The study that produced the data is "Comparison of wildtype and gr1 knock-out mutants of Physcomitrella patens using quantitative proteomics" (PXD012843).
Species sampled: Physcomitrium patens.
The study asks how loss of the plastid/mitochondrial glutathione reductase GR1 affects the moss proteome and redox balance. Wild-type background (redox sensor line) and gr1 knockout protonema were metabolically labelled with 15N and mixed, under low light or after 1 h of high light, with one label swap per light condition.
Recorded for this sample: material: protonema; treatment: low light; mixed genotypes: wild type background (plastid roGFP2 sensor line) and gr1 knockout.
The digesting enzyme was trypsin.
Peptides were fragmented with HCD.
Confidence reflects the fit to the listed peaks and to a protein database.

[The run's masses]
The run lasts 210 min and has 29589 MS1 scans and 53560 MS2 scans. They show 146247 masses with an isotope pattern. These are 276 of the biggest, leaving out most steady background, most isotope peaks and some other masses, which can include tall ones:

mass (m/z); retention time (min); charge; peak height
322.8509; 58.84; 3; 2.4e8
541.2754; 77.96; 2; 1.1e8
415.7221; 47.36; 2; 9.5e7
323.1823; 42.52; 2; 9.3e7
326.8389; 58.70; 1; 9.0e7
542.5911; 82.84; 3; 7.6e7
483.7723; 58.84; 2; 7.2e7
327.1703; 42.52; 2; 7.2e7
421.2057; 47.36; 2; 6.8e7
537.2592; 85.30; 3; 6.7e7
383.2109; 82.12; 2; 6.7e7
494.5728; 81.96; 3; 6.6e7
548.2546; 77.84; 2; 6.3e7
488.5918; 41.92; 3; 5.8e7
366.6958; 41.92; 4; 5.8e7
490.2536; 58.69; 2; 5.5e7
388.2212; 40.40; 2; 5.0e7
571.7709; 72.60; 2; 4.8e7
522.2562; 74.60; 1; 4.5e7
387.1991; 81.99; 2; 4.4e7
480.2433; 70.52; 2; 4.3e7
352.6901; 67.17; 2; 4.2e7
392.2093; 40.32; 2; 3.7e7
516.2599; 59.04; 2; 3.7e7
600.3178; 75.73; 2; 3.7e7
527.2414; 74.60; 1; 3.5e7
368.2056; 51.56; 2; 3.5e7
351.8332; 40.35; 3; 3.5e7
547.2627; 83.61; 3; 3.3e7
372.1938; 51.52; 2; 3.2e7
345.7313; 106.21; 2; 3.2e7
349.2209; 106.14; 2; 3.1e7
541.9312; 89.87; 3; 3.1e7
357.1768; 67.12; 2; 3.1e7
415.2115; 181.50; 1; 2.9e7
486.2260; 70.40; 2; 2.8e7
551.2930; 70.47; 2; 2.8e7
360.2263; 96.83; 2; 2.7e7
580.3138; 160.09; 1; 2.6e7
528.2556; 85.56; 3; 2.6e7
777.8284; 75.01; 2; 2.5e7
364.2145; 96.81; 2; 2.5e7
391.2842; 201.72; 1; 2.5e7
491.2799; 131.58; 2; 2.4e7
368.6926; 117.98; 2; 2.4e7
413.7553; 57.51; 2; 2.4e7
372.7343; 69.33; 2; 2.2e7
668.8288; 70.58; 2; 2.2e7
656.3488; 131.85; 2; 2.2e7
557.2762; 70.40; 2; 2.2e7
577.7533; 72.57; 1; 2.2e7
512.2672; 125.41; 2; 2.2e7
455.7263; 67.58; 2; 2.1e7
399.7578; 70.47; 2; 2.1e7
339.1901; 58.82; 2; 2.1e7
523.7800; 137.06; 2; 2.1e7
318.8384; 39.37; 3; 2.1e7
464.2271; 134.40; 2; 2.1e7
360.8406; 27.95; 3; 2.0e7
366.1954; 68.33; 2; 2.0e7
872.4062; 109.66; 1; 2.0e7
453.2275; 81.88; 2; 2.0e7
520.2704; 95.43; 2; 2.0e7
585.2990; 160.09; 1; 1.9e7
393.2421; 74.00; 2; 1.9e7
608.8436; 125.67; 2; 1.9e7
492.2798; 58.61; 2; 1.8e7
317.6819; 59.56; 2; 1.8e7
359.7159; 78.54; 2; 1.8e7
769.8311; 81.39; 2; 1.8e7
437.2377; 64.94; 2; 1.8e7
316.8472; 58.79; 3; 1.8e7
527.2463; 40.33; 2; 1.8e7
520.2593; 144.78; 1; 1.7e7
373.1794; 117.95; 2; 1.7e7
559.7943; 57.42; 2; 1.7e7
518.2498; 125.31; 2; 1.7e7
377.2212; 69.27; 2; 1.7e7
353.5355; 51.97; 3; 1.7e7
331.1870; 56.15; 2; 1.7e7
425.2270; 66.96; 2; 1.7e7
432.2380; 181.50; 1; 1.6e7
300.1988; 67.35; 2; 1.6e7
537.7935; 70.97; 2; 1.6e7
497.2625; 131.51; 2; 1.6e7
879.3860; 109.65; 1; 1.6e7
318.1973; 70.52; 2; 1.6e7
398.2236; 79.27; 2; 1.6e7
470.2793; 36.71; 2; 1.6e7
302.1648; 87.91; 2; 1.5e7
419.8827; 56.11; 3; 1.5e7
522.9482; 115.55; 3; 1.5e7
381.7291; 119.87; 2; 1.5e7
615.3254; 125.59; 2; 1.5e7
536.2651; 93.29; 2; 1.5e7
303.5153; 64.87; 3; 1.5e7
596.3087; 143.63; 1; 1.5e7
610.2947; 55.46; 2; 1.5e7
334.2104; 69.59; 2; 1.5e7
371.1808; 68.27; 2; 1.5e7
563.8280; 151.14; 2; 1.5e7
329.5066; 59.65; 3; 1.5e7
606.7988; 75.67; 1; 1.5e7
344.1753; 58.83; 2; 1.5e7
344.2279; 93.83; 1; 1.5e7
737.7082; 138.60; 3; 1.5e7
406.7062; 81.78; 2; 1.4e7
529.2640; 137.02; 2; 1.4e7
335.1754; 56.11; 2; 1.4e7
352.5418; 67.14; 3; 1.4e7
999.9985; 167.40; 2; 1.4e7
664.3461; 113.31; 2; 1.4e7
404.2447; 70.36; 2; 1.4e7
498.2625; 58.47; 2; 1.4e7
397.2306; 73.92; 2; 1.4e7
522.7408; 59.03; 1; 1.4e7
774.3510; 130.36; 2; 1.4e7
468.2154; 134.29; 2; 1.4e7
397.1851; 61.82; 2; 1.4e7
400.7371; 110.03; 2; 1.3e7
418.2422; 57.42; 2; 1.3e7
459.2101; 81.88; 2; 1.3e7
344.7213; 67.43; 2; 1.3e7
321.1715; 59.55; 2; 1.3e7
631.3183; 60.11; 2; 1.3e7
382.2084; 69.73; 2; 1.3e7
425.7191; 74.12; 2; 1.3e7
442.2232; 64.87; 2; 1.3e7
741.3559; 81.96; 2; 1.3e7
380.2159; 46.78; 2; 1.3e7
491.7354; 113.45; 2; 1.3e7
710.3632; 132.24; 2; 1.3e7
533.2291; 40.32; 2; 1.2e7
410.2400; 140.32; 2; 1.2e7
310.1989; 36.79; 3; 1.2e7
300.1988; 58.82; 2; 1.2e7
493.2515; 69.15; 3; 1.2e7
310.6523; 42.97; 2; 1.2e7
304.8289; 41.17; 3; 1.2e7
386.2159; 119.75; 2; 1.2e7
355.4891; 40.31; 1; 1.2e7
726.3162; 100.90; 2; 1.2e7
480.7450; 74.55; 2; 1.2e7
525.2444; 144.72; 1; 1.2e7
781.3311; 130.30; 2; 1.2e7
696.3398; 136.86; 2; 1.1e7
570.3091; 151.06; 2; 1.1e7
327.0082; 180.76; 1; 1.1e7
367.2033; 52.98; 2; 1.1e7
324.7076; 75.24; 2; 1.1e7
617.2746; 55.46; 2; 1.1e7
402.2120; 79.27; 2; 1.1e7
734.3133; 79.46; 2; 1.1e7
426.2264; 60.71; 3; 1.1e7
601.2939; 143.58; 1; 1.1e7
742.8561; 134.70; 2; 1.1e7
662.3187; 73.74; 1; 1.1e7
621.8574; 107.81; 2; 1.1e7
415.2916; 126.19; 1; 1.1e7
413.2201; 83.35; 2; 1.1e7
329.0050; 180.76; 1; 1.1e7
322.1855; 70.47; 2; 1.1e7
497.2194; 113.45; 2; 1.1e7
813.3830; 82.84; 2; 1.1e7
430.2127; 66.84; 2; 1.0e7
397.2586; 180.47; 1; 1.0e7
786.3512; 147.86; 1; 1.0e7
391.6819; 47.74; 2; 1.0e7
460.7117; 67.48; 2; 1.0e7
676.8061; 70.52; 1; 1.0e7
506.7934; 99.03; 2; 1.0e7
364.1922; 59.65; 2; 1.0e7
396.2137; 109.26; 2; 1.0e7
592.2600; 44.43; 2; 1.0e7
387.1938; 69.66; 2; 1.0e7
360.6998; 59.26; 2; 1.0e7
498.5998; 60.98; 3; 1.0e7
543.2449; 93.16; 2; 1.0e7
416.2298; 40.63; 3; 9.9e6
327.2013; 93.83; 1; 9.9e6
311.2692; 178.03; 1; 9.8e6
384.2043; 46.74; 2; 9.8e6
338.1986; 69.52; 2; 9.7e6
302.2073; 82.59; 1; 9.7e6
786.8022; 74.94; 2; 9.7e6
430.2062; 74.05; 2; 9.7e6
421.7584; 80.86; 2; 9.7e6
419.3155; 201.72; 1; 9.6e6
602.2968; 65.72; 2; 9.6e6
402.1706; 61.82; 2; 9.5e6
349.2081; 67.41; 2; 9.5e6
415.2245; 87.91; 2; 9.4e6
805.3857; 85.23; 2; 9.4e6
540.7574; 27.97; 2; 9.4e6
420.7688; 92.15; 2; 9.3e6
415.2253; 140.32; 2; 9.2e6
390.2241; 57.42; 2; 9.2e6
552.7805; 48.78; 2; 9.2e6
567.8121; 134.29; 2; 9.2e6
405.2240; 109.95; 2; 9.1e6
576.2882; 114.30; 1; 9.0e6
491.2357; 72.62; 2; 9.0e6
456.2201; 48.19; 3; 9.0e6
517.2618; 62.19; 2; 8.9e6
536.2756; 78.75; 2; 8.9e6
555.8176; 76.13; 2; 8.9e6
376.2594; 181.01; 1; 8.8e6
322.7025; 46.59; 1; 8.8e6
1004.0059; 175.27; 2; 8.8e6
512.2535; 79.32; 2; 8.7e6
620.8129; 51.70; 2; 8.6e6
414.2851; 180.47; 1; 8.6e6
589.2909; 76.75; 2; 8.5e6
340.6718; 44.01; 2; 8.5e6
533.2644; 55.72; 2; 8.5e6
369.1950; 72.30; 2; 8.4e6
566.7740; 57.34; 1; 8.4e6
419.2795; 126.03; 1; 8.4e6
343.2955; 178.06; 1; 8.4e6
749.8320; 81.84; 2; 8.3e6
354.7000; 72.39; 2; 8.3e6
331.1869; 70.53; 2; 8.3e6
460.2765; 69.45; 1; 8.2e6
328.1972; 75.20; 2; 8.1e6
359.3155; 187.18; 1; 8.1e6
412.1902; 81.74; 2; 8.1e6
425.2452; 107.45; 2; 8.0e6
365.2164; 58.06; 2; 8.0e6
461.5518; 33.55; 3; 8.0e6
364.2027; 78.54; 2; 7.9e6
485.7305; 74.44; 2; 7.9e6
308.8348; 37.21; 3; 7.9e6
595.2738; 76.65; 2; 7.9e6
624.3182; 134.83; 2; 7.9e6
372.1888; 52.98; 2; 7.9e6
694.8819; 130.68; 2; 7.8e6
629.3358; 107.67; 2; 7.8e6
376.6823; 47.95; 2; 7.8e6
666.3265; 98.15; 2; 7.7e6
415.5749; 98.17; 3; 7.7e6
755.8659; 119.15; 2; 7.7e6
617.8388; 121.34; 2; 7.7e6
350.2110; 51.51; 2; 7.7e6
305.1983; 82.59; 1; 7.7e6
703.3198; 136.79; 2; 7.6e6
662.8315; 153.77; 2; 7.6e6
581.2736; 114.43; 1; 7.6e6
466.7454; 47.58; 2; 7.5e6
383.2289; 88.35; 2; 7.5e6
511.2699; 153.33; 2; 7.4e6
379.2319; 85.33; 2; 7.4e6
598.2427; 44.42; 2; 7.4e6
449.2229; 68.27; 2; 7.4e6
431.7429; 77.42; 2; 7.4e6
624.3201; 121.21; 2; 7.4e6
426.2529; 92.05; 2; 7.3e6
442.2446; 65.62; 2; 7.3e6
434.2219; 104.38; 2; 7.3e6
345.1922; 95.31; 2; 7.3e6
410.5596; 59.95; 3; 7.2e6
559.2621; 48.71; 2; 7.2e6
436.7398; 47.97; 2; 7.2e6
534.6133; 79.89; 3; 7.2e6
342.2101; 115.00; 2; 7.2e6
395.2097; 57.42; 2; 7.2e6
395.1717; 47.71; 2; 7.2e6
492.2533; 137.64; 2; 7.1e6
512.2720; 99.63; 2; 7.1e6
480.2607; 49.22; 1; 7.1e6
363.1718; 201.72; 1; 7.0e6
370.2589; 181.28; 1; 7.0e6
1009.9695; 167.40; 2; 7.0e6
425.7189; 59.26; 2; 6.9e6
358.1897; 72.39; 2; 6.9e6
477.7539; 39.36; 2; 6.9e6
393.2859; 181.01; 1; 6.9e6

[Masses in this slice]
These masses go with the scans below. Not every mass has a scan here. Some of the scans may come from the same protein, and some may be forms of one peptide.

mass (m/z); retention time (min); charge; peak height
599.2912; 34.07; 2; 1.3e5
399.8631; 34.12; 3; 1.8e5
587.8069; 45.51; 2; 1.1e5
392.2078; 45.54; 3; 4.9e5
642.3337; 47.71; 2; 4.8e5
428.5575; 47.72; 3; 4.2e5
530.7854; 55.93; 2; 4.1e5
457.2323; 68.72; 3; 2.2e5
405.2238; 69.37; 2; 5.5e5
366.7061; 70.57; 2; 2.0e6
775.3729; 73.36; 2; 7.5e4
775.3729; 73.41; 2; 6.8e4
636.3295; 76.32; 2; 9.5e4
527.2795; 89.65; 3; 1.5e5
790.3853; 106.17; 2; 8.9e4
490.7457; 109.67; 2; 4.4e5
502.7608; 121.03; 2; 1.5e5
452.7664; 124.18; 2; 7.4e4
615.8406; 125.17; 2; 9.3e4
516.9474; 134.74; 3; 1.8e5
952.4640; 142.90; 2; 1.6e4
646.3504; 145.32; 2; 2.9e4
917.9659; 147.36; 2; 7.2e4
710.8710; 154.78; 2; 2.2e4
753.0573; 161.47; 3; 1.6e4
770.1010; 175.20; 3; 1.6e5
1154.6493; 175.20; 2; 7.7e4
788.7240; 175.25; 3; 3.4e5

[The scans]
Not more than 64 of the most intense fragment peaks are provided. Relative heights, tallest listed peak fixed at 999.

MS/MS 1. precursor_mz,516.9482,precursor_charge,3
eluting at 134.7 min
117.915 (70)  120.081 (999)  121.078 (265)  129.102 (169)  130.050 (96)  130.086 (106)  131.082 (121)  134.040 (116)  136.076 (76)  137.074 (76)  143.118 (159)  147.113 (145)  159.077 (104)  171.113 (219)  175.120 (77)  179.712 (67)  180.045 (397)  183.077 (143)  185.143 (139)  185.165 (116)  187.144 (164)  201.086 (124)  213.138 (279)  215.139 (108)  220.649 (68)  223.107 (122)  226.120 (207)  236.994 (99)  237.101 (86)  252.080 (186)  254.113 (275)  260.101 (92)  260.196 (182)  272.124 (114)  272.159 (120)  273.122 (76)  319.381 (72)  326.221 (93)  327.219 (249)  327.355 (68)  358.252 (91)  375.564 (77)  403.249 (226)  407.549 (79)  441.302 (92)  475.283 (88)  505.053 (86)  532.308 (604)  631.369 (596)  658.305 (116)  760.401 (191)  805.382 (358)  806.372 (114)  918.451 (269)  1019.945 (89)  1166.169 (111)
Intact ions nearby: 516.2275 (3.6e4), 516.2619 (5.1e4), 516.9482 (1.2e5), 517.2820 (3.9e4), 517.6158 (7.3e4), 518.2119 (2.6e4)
Fragment assignments:
120.081  imm(F)
129.102  y1-H2O
130.086  y1-NH3
147.113  y1
260.196  y2
272.159  int(ASL)
475.283  y5
532.308  y6
631.369  y7
658.305  b6
805.382  b7
918.451  b8
Best match: KEDIDGFLVGGASLK [firm, 99%]

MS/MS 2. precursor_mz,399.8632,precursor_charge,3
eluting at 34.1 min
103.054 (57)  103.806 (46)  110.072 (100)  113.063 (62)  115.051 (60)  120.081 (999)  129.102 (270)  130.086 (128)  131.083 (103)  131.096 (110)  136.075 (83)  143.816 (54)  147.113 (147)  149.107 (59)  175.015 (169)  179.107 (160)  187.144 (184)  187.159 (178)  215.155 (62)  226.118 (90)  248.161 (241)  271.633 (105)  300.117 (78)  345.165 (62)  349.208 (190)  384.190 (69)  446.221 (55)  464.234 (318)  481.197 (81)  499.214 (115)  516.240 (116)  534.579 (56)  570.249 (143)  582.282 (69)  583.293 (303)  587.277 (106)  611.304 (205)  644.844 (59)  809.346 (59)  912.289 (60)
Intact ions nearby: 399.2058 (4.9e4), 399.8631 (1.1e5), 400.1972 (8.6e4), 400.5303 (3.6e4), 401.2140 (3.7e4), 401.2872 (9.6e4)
Fragment assignments:
120.081  imm(F)
129.102  y1-H2O
130.086  y1-NH3
147.113  y1
226.118  b2-H2O
248.161  y2
349.208  y3
384.190  b4-H2O
446.221  y4-H2O
464.234  y4
499.214  b5-NH3
516.240  b5
570.249  b6-NH3
587.277  b6
611.304  y5
Best match: KDASNAFDTTK [firm, 99%]

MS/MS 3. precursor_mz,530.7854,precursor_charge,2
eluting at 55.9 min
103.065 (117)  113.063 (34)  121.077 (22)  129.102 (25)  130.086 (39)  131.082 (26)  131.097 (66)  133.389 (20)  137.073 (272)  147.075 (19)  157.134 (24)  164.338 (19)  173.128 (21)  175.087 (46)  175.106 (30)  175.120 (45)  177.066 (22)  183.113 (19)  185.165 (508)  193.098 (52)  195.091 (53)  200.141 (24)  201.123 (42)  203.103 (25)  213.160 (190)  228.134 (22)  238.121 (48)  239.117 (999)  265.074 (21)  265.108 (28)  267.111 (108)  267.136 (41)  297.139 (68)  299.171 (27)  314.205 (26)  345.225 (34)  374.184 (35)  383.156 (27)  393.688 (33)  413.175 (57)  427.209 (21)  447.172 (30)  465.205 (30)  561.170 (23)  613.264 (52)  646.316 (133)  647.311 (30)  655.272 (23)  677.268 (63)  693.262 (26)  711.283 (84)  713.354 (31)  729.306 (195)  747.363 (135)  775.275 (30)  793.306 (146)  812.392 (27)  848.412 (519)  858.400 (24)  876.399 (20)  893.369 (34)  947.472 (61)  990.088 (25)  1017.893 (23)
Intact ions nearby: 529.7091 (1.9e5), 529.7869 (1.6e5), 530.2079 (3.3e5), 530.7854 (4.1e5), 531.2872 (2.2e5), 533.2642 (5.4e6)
Fragment assignments:
175.120  y1
185.165  a2
213.160  b2
314.205  b3
345.225  y3
374.184  y7++
646.316  y6
747.363  y7
848.412  y8
947.472  y9
Best match: IVTTGEDVAR [firm, 99%]

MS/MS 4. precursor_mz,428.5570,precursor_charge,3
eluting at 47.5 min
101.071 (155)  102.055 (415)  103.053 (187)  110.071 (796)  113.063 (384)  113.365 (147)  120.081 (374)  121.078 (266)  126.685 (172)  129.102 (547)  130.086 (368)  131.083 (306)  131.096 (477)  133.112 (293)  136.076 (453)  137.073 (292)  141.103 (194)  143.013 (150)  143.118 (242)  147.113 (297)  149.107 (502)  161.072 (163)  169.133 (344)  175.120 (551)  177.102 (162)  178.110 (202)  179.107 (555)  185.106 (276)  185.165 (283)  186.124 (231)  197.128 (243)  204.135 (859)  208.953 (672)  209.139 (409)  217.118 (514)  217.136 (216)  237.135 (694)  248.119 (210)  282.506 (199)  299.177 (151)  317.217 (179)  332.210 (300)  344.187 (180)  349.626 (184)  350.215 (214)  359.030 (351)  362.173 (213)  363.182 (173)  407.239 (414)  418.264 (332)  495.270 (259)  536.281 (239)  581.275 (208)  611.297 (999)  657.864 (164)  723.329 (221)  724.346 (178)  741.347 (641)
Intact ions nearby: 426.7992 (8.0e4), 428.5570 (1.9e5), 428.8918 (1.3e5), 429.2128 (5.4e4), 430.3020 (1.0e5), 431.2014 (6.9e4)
Fragment assignments:
102.055  imm(E)
110.071  imm(H)
129.102  y1-H2O
130.086  y1-NH3
147.113  y1
186.124  y2-H2O
204.135  y2
209.139  a2
237.135  b2
317.217  y3
332.210  b3-H2O
350.215  b3
407.239  b4
418.264  y4
536.281  b5
Best match: HVIGESNETIGK [firm, 99%]

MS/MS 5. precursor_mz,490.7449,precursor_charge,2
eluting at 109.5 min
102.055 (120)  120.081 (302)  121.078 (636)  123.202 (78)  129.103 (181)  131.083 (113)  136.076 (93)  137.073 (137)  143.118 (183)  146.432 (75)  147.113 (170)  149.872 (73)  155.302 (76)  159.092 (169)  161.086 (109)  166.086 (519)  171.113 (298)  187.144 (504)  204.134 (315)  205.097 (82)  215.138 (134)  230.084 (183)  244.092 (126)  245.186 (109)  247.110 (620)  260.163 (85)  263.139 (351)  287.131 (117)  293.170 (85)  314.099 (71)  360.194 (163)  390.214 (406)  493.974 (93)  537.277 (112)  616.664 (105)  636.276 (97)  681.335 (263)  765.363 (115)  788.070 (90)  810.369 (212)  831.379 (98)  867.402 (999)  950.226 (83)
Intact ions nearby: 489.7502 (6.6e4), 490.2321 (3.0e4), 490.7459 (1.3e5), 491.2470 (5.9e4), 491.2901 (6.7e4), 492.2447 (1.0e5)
Fragment assignments:
102.055  imm(E)
120.081  imm(F)
129.103  y1-H2O
143.118  a2
147.113  y1
159.092  imm(W)
171.113  b2
204.134  y2
244.092  int(GEG)
390.214  y3
537.277  y4
681.335  y6
810.369  y7
867.402  y8
Best match: IGEGSFWGK [firm, 99%]

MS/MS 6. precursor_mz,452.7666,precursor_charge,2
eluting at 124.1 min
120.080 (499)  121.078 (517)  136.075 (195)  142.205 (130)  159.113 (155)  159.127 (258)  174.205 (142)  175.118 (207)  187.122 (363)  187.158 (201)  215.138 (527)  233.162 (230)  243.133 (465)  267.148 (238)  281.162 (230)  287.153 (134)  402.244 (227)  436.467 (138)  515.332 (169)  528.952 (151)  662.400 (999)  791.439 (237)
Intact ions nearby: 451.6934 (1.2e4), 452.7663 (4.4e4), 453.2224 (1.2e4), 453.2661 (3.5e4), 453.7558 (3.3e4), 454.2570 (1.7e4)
Fragment assignments:
120.080  imm(F)
175.118  y1
215.138  a2
243.133  b2
402.244  y4
515.332  y5
662.400  y6
791.439  y7
Best match: LEFIAVGR [good, 90%]; IELLNFR [speculative, 5%]
Different peptides fit this precursor.

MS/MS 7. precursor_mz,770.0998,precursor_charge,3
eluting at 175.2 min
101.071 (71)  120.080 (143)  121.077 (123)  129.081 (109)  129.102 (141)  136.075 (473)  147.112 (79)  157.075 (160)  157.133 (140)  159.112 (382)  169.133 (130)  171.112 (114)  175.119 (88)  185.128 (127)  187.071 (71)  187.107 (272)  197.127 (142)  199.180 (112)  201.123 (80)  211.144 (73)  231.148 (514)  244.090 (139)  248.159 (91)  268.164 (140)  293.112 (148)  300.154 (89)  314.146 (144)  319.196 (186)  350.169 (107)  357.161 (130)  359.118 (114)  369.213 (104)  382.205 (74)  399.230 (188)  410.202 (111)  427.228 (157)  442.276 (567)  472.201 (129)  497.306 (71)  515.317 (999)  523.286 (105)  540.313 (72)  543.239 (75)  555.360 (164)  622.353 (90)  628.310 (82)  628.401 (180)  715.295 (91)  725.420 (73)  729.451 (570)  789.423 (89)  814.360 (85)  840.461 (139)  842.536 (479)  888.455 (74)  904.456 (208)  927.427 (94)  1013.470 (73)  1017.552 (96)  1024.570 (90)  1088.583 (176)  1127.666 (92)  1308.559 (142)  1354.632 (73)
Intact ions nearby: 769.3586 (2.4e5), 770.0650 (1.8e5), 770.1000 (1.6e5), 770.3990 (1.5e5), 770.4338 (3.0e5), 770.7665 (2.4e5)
Fragment assignments:
129.102  y1-H2O
147.112  y1
201.123  y4-NH3++
244.090  int(GDA)
248.159  y2
268.164  int(PVA)
300.154  int(DAL)
314.146  b4
319.196  y3
359.118  int(DAGD)
369.213  int(PVAT)
410.202  b5-NH3
427.228  b5
497.306  y5-H2O
515.317  y5
523.286  b6-NH3
540.313  b6
622.353  b7-NH3
628.401  y6
729.451  y7
842.536  y8
1127.666  y11
Best match: AANGIIVGDALDAGDIITIPVATK [good, 90%]

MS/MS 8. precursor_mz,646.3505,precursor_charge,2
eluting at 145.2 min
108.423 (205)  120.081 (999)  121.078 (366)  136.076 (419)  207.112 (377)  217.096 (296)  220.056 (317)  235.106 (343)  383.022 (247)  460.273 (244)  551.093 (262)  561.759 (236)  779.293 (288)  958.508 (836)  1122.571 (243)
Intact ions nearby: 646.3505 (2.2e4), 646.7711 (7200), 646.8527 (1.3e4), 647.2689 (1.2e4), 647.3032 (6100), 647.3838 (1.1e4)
Fragment assignments:
120.081  imm(F)
207.112  a2
217.096  b2-H2O
235.106  b2
460.273  y4
958.508  y10
Best match: FSVGGLGDVAEIK [fair, 80%]; something unlisted [speculative, 20%]

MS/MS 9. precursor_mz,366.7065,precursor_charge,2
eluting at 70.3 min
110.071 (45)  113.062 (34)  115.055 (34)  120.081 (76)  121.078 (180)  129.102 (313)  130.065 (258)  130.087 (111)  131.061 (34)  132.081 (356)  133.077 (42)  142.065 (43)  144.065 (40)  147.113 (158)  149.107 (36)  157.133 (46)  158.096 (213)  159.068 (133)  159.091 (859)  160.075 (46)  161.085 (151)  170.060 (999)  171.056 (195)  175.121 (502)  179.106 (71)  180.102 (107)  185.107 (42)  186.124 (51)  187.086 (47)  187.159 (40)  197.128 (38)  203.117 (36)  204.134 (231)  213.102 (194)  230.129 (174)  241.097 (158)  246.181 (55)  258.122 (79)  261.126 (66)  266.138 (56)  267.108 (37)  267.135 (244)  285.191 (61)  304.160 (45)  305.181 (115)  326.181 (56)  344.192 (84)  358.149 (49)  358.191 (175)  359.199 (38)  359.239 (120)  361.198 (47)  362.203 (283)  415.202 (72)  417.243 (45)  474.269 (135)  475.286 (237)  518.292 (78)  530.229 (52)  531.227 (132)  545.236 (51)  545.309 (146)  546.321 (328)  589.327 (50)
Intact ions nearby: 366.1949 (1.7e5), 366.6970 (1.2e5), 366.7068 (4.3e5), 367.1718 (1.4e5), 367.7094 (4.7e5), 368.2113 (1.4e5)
Fragment assignments:
129.102  y1-H2O
130.087  y1-NH3
147.113  y1
159.091  imm(W)
186.124  y2-H2O
204.134  y2
230.129  a2
258.122  b2
305.181  y3
344.192  y4-H2O
358.191  precursor-NH3++
362.203  y4
475.286  y5
546.321  y6
Best match: WAIGTGK [firm, 99%]

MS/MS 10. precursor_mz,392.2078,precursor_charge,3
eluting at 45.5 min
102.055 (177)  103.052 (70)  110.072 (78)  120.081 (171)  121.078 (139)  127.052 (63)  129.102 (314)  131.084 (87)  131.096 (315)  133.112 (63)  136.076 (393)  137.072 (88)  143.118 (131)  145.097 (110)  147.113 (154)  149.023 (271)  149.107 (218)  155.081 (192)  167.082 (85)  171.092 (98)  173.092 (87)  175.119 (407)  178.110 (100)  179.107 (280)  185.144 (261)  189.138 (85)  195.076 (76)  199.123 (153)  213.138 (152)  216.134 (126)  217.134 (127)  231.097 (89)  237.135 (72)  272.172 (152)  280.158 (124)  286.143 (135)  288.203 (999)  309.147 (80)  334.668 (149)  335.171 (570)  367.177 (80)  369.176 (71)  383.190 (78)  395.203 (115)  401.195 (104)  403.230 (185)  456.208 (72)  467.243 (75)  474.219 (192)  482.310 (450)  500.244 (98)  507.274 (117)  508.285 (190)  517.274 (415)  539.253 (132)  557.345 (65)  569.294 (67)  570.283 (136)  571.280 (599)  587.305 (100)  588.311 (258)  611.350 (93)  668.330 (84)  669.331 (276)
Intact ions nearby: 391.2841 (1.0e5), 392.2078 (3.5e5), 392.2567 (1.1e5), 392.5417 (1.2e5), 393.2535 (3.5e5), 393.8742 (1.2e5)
Fragment assignments:
102.055  imm(E)
173.092  b3++
175.119  y1
216.134  b2
286.143  y5-NH3++
288.203  y2
403.230  y3
456.208  b4-H2O
474.219  b4
500.244  y4-NH3
517.274  y4
569.294  b5-H2O
570.283  b5-NH3
571.280  y5-NH3
587.305  b5
588.311  y5
Best match: SKEEIANDIR [firm, 99%]

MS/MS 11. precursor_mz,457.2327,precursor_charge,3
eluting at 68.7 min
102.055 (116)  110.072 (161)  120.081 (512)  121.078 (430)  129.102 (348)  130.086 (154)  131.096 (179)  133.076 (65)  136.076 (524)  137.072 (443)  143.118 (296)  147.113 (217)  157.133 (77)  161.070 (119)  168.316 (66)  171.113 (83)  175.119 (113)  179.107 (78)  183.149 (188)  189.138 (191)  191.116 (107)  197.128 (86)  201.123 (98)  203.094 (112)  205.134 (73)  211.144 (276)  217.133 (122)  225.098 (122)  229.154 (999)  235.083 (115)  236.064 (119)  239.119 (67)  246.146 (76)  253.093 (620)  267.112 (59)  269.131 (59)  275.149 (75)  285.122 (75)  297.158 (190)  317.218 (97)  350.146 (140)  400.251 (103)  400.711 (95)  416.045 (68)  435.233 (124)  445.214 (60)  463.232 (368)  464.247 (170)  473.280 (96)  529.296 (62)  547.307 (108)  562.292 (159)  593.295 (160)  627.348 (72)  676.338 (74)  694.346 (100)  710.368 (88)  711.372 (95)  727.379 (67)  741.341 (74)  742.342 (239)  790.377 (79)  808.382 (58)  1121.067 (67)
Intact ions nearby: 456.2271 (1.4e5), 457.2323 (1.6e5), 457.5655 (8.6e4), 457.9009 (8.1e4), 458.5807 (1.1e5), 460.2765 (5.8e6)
Fragment assignments:
102.055  imm(E)
110.072  imm(H)
129.102  y1-H2O
130.086  y1-NH3
147.113  y1
225.098  a2
235.083  b2-H2O
253.093  b2
317.218  y3
350.146  b3
400.251  y4-CH4SO
435.233  a4
445.214  b4-H2O
463.232  b4
464.247  y4
529.296  y5-CH4SO
562.292  b5
593.295  y5
676.338  b6
694.346  y6
790.377  y7-H2O
808.382  y7
Best match: DHPLVNTEM[Oxidation]GIK [firm, 99%]

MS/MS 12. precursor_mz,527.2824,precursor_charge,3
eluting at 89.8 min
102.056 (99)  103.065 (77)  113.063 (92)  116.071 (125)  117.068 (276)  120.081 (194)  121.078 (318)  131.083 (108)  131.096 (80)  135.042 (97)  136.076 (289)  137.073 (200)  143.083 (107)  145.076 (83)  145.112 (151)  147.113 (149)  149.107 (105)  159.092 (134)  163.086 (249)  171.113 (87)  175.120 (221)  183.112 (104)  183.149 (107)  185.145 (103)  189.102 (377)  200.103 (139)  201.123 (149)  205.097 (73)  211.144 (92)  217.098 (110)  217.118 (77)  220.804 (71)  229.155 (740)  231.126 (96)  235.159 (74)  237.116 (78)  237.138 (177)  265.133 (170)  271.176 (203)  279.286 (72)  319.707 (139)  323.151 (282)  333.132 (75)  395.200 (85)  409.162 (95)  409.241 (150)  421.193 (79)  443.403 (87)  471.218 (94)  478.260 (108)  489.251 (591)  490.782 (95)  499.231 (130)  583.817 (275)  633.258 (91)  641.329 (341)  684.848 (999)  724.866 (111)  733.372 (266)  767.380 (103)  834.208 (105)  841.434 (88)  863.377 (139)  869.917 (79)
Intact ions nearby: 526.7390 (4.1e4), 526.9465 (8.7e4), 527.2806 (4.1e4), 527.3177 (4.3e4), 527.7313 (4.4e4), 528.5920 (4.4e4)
Fragment assignments:
102.056  imm(E)
175.120  y1
183.149  a2
211.144  b2
271.176  y2-NH3
319.707  y5++
489.251  y13+++
490.782  y8++
583.817  y10++
641.329  y11++
684.848  y12++
724.866  y13-NH3++
733.372  y13++
Best match: LPSDGENIDRPPLR at M+1 [firm, 99%]

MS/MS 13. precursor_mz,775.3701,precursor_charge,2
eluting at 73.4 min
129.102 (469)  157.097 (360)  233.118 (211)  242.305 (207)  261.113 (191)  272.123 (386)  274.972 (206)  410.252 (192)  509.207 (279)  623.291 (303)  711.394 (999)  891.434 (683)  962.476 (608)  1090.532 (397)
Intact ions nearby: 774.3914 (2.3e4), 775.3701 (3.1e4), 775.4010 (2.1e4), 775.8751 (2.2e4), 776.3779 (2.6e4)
Fragment assignments:
129.102  a2
157.097  b2
272.123  b3
891.434  y9
962.476  y10
1090.532  y11
Best match: GVDSTQASTDAVEAAK [good, 90%]

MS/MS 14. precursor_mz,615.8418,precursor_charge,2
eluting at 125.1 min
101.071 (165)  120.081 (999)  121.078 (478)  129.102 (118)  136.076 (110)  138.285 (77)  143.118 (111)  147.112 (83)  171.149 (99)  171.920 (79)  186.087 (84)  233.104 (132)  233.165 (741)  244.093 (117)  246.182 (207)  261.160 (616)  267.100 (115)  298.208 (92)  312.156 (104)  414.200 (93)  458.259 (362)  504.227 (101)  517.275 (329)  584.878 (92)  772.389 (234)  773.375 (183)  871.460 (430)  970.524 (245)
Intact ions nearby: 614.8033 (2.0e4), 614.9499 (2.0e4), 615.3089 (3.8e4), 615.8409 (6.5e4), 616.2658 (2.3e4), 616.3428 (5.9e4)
Fragment assignments:
101.071  imm(Q)
120.081  imm(F)
129.102  y1-H2O
147.112  y1
233.165  a2
244.093  int(DQ)
246.182  y2
261.160  b2
312.156  int(PDV)
414.200  int(VDQA)
458.259  y4
772.389  y7
871.460  y8
970.524  y9
Best match: FLVVDQAPDVK [firm, 99%]

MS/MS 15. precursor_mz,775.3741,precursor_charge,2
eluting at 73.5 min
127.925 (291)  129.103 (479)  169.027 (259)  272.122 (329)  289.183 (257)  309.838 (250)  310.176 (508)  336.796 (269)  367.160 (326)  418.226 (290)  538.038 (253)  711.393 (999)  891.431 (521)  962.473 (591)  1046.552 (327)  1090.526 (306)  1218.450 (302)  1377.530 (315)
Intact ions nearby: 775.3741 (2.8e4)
The same precursor as scan 13 and at about the same time. The peaks in common include scan 13's b3, y9, y10 and y11.
Fragment assignments:
129.103  a2
272.122  b3
289.183  y3
418.226  y4
891.431  y9
962.473  y10
1090.526  y11
Best match: GVDSTQASTDAVEAAK [good, 90%]

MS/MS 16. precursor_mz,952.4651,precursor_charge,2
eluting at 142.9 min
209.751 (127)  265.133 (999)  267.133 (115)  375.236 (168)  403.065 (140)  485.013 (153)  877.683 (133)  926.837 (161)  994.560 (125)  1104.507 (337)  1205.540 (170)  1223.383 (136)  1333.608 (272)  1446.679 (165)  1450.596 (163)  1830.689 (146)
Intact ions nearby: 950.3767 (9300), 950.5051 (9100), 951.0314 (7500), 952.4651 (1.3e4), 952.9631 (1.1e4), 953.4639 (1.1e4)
Fragment assignments:
375.236  y3
1104.507  y11
1205.540  y12
1333.608  y13
1446.679  y14
Best match: ADGTLLQTGGWADGADVTR [good, 90%]

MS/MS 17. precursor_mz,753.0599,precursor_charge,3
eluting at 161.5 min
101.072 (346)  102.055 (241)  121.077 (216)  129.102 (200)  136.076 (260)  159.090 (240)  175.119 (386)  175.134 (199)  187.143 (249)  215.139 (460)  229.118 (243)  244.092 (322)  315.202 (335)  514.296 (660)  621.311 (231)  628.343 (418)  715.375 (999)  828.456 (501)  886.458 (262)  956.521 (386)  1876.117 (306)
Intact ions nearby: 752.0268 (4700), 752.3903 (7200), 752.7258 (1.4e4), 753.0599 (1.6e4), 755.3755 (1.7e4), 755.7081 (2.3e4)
Fragment assignments:
101.072  imm(Q)
102.055  imm(E)
175.119  y1
187.143  a2
215.139  b2
229.118  int(ID)
244.092  int(DQ)
514.296  y4
628.343  y5
715.375  y6
828.456  y7
886.458  b8
956.521  y8
Best match: LTVDTIDQGLDQQLSNPLER at M+2 [good, 90%]

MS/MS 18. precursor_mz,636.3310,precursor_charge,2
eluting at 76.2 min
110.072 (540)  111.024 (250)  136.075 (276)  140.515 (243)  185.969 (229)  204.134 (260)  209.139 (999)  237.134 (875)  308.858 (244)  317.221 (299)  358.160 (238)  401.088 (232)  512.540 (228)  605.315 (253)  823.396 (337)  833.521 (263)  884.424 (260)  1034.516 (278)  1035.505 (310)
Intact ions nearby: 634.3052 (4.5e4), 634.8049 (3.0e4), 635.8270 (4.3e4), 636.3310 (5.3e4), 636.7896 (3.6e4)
Fragment assignments:
110.072  imm(H)
204.134  y2
209.139  a2
237.134  b2
317.221  y3
823.396  b8
1034.516  y10
Best match: HVIGETDAMIGK at M+1 [fair, 80%]; something unlisted [speculative, 20%]

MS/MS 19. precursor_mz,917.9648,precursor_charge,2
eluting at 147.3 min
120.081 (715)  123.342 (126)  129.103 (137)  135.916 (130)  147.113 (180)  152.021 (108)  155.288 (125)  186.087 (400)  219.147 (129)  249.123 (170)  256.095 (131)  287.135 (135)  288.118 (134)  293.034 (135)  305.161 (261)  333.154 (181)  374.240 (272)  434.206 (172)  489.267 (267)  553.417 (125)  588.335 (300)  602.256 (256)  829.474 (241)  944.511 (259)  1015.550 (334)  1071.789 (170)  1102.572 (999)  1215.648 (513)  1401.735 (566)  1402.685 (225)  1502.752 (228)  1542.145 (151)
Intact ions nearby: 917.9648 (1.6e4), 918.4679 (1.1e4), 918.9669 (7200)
Fragment assignments:
120.081  imm(F)
129.103  y1-H2O
147.113  y1
186.087  b3
249.123  int(FT)
288.118  int(TGE)
305.161  a4
333.154  b4
374.240  y4
434.206  b5
489.267  y5
588.335  y6
602.256  b7-H2O
829.474  y8
944.511  y9
1015.550  y10
1102.572  y11
1215.648  y12
1401.735  y14
1502.752  y15
Best match: GGAFTGEISADQLVDAGVK [firm, 99%]

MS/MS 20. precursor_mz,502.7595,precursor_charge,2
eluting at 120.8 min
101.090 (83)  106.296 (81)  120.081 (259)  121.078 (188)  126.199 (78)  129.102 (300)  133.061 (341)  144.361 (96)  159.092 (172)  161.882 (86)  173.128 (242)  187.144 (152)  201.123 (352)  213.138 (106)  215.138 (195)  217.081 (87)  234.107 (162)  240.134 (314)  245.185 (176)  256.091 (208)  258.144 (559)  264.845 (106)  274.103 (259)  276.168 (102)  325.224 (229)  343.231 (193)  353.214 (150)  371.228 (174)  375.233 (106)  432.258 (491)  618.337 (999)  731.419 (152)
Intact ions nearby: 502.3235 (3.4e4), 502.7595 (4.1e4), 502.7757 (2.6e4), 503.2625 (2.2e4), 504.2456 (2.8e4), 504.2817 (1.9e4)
Fragment assignments:
159.092  imm(W)
240.134  int(GLS-H2O)
256.091  b3-H2O
258.144  int(GLS)
274.103  b3
375.233  y3
432.258  y4
618.337  y5
731.419  y6
Best match: GDTLWGLSR [tentative, 60%]; GDTLWGISR [speculative, 30%]
These differ only by I and L, which have the same mass.

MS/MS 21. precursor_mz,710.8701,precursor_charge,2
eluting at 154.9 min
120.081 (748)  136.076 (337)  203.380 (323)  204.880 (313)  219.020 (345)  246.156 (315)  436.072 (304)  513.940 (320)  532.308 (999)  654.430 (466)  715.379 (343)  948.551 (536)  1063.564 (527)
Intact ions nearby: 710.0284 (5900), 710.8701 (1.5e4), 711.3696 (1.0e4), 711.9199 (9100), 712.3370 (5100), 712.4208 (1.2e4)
Fragment assignments:
120.081  imm(F)
532.308  y6
948.551  y10
1063.564  y11
Best match: EDIDGFLVGGASLK [tentative, 60%]; something unlisted [tentative, 40%]

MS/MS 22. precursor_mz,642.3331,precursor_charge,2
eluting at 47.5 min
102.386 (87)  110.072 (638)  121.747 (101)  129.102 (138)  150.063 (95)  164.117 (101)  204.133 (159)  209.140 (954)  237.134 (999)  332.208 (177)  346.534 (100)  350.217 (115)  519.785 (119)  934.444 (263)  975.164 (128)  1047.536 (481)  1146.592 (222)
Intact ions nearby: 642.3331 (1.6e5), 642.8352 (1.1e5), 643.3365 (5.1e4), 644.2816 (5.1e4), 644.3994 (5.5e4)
Same neutral mass as scan 4, in a different charge state and at about the same time. Recurring here: scan 4's b2, b3 and y2.
Fragment assignments:
110.072  imm(H)
129.102  y1-H2O
204.133  y2
209.140  a2
237.134  b2
332.208  b3-H2O
350.217  b3
934.444  y9
1047.536  y10
1146.592  y11
Best match: HVIGESNETIGK [good, 90%]

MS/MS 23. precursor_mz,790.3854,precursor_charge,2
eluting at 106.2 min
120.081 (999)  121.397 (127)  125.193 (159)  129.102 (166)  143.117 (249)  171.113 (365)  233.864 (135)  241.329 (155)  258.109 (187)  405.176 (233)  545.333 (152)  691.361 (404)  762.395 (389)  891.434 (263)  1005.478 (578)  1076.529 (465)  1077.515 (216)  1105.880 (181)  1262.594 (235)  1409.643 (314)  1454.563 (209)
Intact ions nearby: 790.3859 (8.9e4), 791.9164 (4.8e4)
Fragment assignments:
120.081  imm(F)
129.102  y1-H2O
143.117  a2
171.113  b2
258.109  int(GEA)
405.176  int(AFGE)
691.361  y7
762.395  y8
891.434  y9
1005.478  y10
1076.529  y11
1262.594  y13
1409.643  y14
Best match: VAFGEANEASSADALK [good, 90%]

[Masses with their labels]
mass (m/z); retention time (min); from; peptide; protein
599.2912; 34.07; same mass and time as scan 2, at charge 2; KDASNAFDTTK; LysM domain-containing protein (A0A2K1IME1)
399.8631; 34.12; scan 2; KDASNAFDTTK; LysM domain-containing protein (A0A2K1IME1)
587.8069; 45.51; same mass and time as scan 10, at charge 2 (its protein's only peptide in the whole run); SKEEIANDIR; ATP-dependent Clp protease proteolytic subunit (A0A2K1J942) (rests on one peptide)
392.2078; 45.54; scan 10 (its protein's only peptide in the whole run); SKEEIANDIR; ATP-dependent Clp protease proteolytic subunit (A0A2K1J942) (rests on one peptide)
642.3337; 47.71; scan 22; HVIGESNETIGK; Triosephosphate isomerase (A9RB04)
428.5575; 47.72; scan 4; HVIGESNETIGK; Triosephosphate isomerase (A9RB04)
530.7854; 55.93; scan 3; IVTTGEDVAR; Uncharacterized protein (A9T8N7)
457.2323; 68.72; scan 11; DHPLVNTEM[Oxidation]GIK; LysM domain-containing protein (A0A2K1IME1)
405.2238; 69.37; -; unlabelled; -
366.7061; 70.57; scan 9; WAIGTGK; Triosephosphate isomerase (A9RB04)
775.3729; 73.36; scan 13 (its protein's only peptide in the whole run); GVDSTQASTDAVEAAK; Hydroxyethylthiazole kinase (A9RUT6) (rests on one peptide)
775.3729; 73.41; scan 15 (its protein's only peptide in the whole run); GVDSTQASTDAVEAAK; Hydroxyethylthiazole kinase (A9RUT6) (rests on one peptide)
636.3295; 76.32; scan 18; HVIGETDAMIGK at M+1 (uncertain); a variant or close relative of Triosephosphate isomerase (A9RB04), if the peptide is right
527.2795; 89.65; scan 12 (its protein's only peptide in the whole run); LPSDGENIDRPPLR at M+1; Chaperonin-like RbcX protein (A0A2K1K2Q2) (rests on one peptide)
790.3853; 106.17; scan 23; VAFGEANEASSADALK; Uncharacterized protein (A9T8N7)
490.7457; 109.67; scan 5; IGEGSFWGK; Pectinesterase (A0A2K1KJF2)
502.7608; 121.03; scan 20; GDTLWGLSR (I or L uncertain); LysM domain-containing protein (A0A2K1IME1)
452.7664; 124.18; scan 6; LEFIAVGR; Lon protease homolog, mitochondrial (A0A2K1JLT2)
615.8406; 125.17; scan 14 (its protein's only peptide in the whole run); FLVVDQAPDVK; Uncharacterized protein (A0A2K1IN82) (rests on one peptide)
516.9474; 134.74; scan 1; KEDIDGFLVGGASLK; Triosephosphate isomerase (A9RB04)
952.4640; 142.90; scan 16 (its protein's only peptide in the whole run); ADGTLLQTGGWADGADVTR; Galactose oxidase-like Early set domain-containing protein (A0A2K1IMR1) (rests on one peptide)
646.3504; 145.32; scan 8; FSVGGLGDVAEIK (uncertain); Lon protease homolog, mitochondrial (A0A2K1JLT2), if the peptide is right
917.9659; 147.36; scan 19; GGAFTGEISADQLVDAGVK; Triosephosphate isomerase (A9RB04)
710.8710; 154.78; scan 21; EDIDGFLVGGASLK (uncertain); Triosephosphate isomerase (A9RB04), if the peptide is right
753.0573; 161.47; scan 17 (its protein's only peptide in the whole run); LTVDTIDQGLDQQLSNPLER at M+2; DUF924 domain-containing protein (A0A2K1K2N4) (rests on one peptide)
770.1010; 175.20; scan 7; AANGIIVGDALDAGDIITIPVATK; LysM domain-containing protein (A0A2K1IME1)
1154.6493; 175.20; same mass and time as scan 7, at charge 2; AANGIIVGDALDAGDIITIPVATK; LysM domain-containing protein (A0A2K1IME1)
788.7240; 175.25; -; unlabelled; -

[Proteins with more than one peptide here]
- Scans 1, 4, 9, 19 and 22: 4 peptides of Triosephosphate isomerase (PHYPA_003771, A9RB04). These scans cover residues 72-90, 101-112, 169-175 and 224-238 of its 256 residues. Scans 18 and 21 may belong here too.
- Scans 2, 7, 11 and 20: 4 peptides of LysM domain-containing protein (PHYPA_026757, A0A2K1IME1). These scans cover residues 42-64, 262-270 and 281-304 of its 304 residues.
- Scans 3 and 23: 2 peptides of Uncharacterized protein (LOC112285486, A9T8N7). These scans cover residues 4-19 and 120-129 of its 251 residues.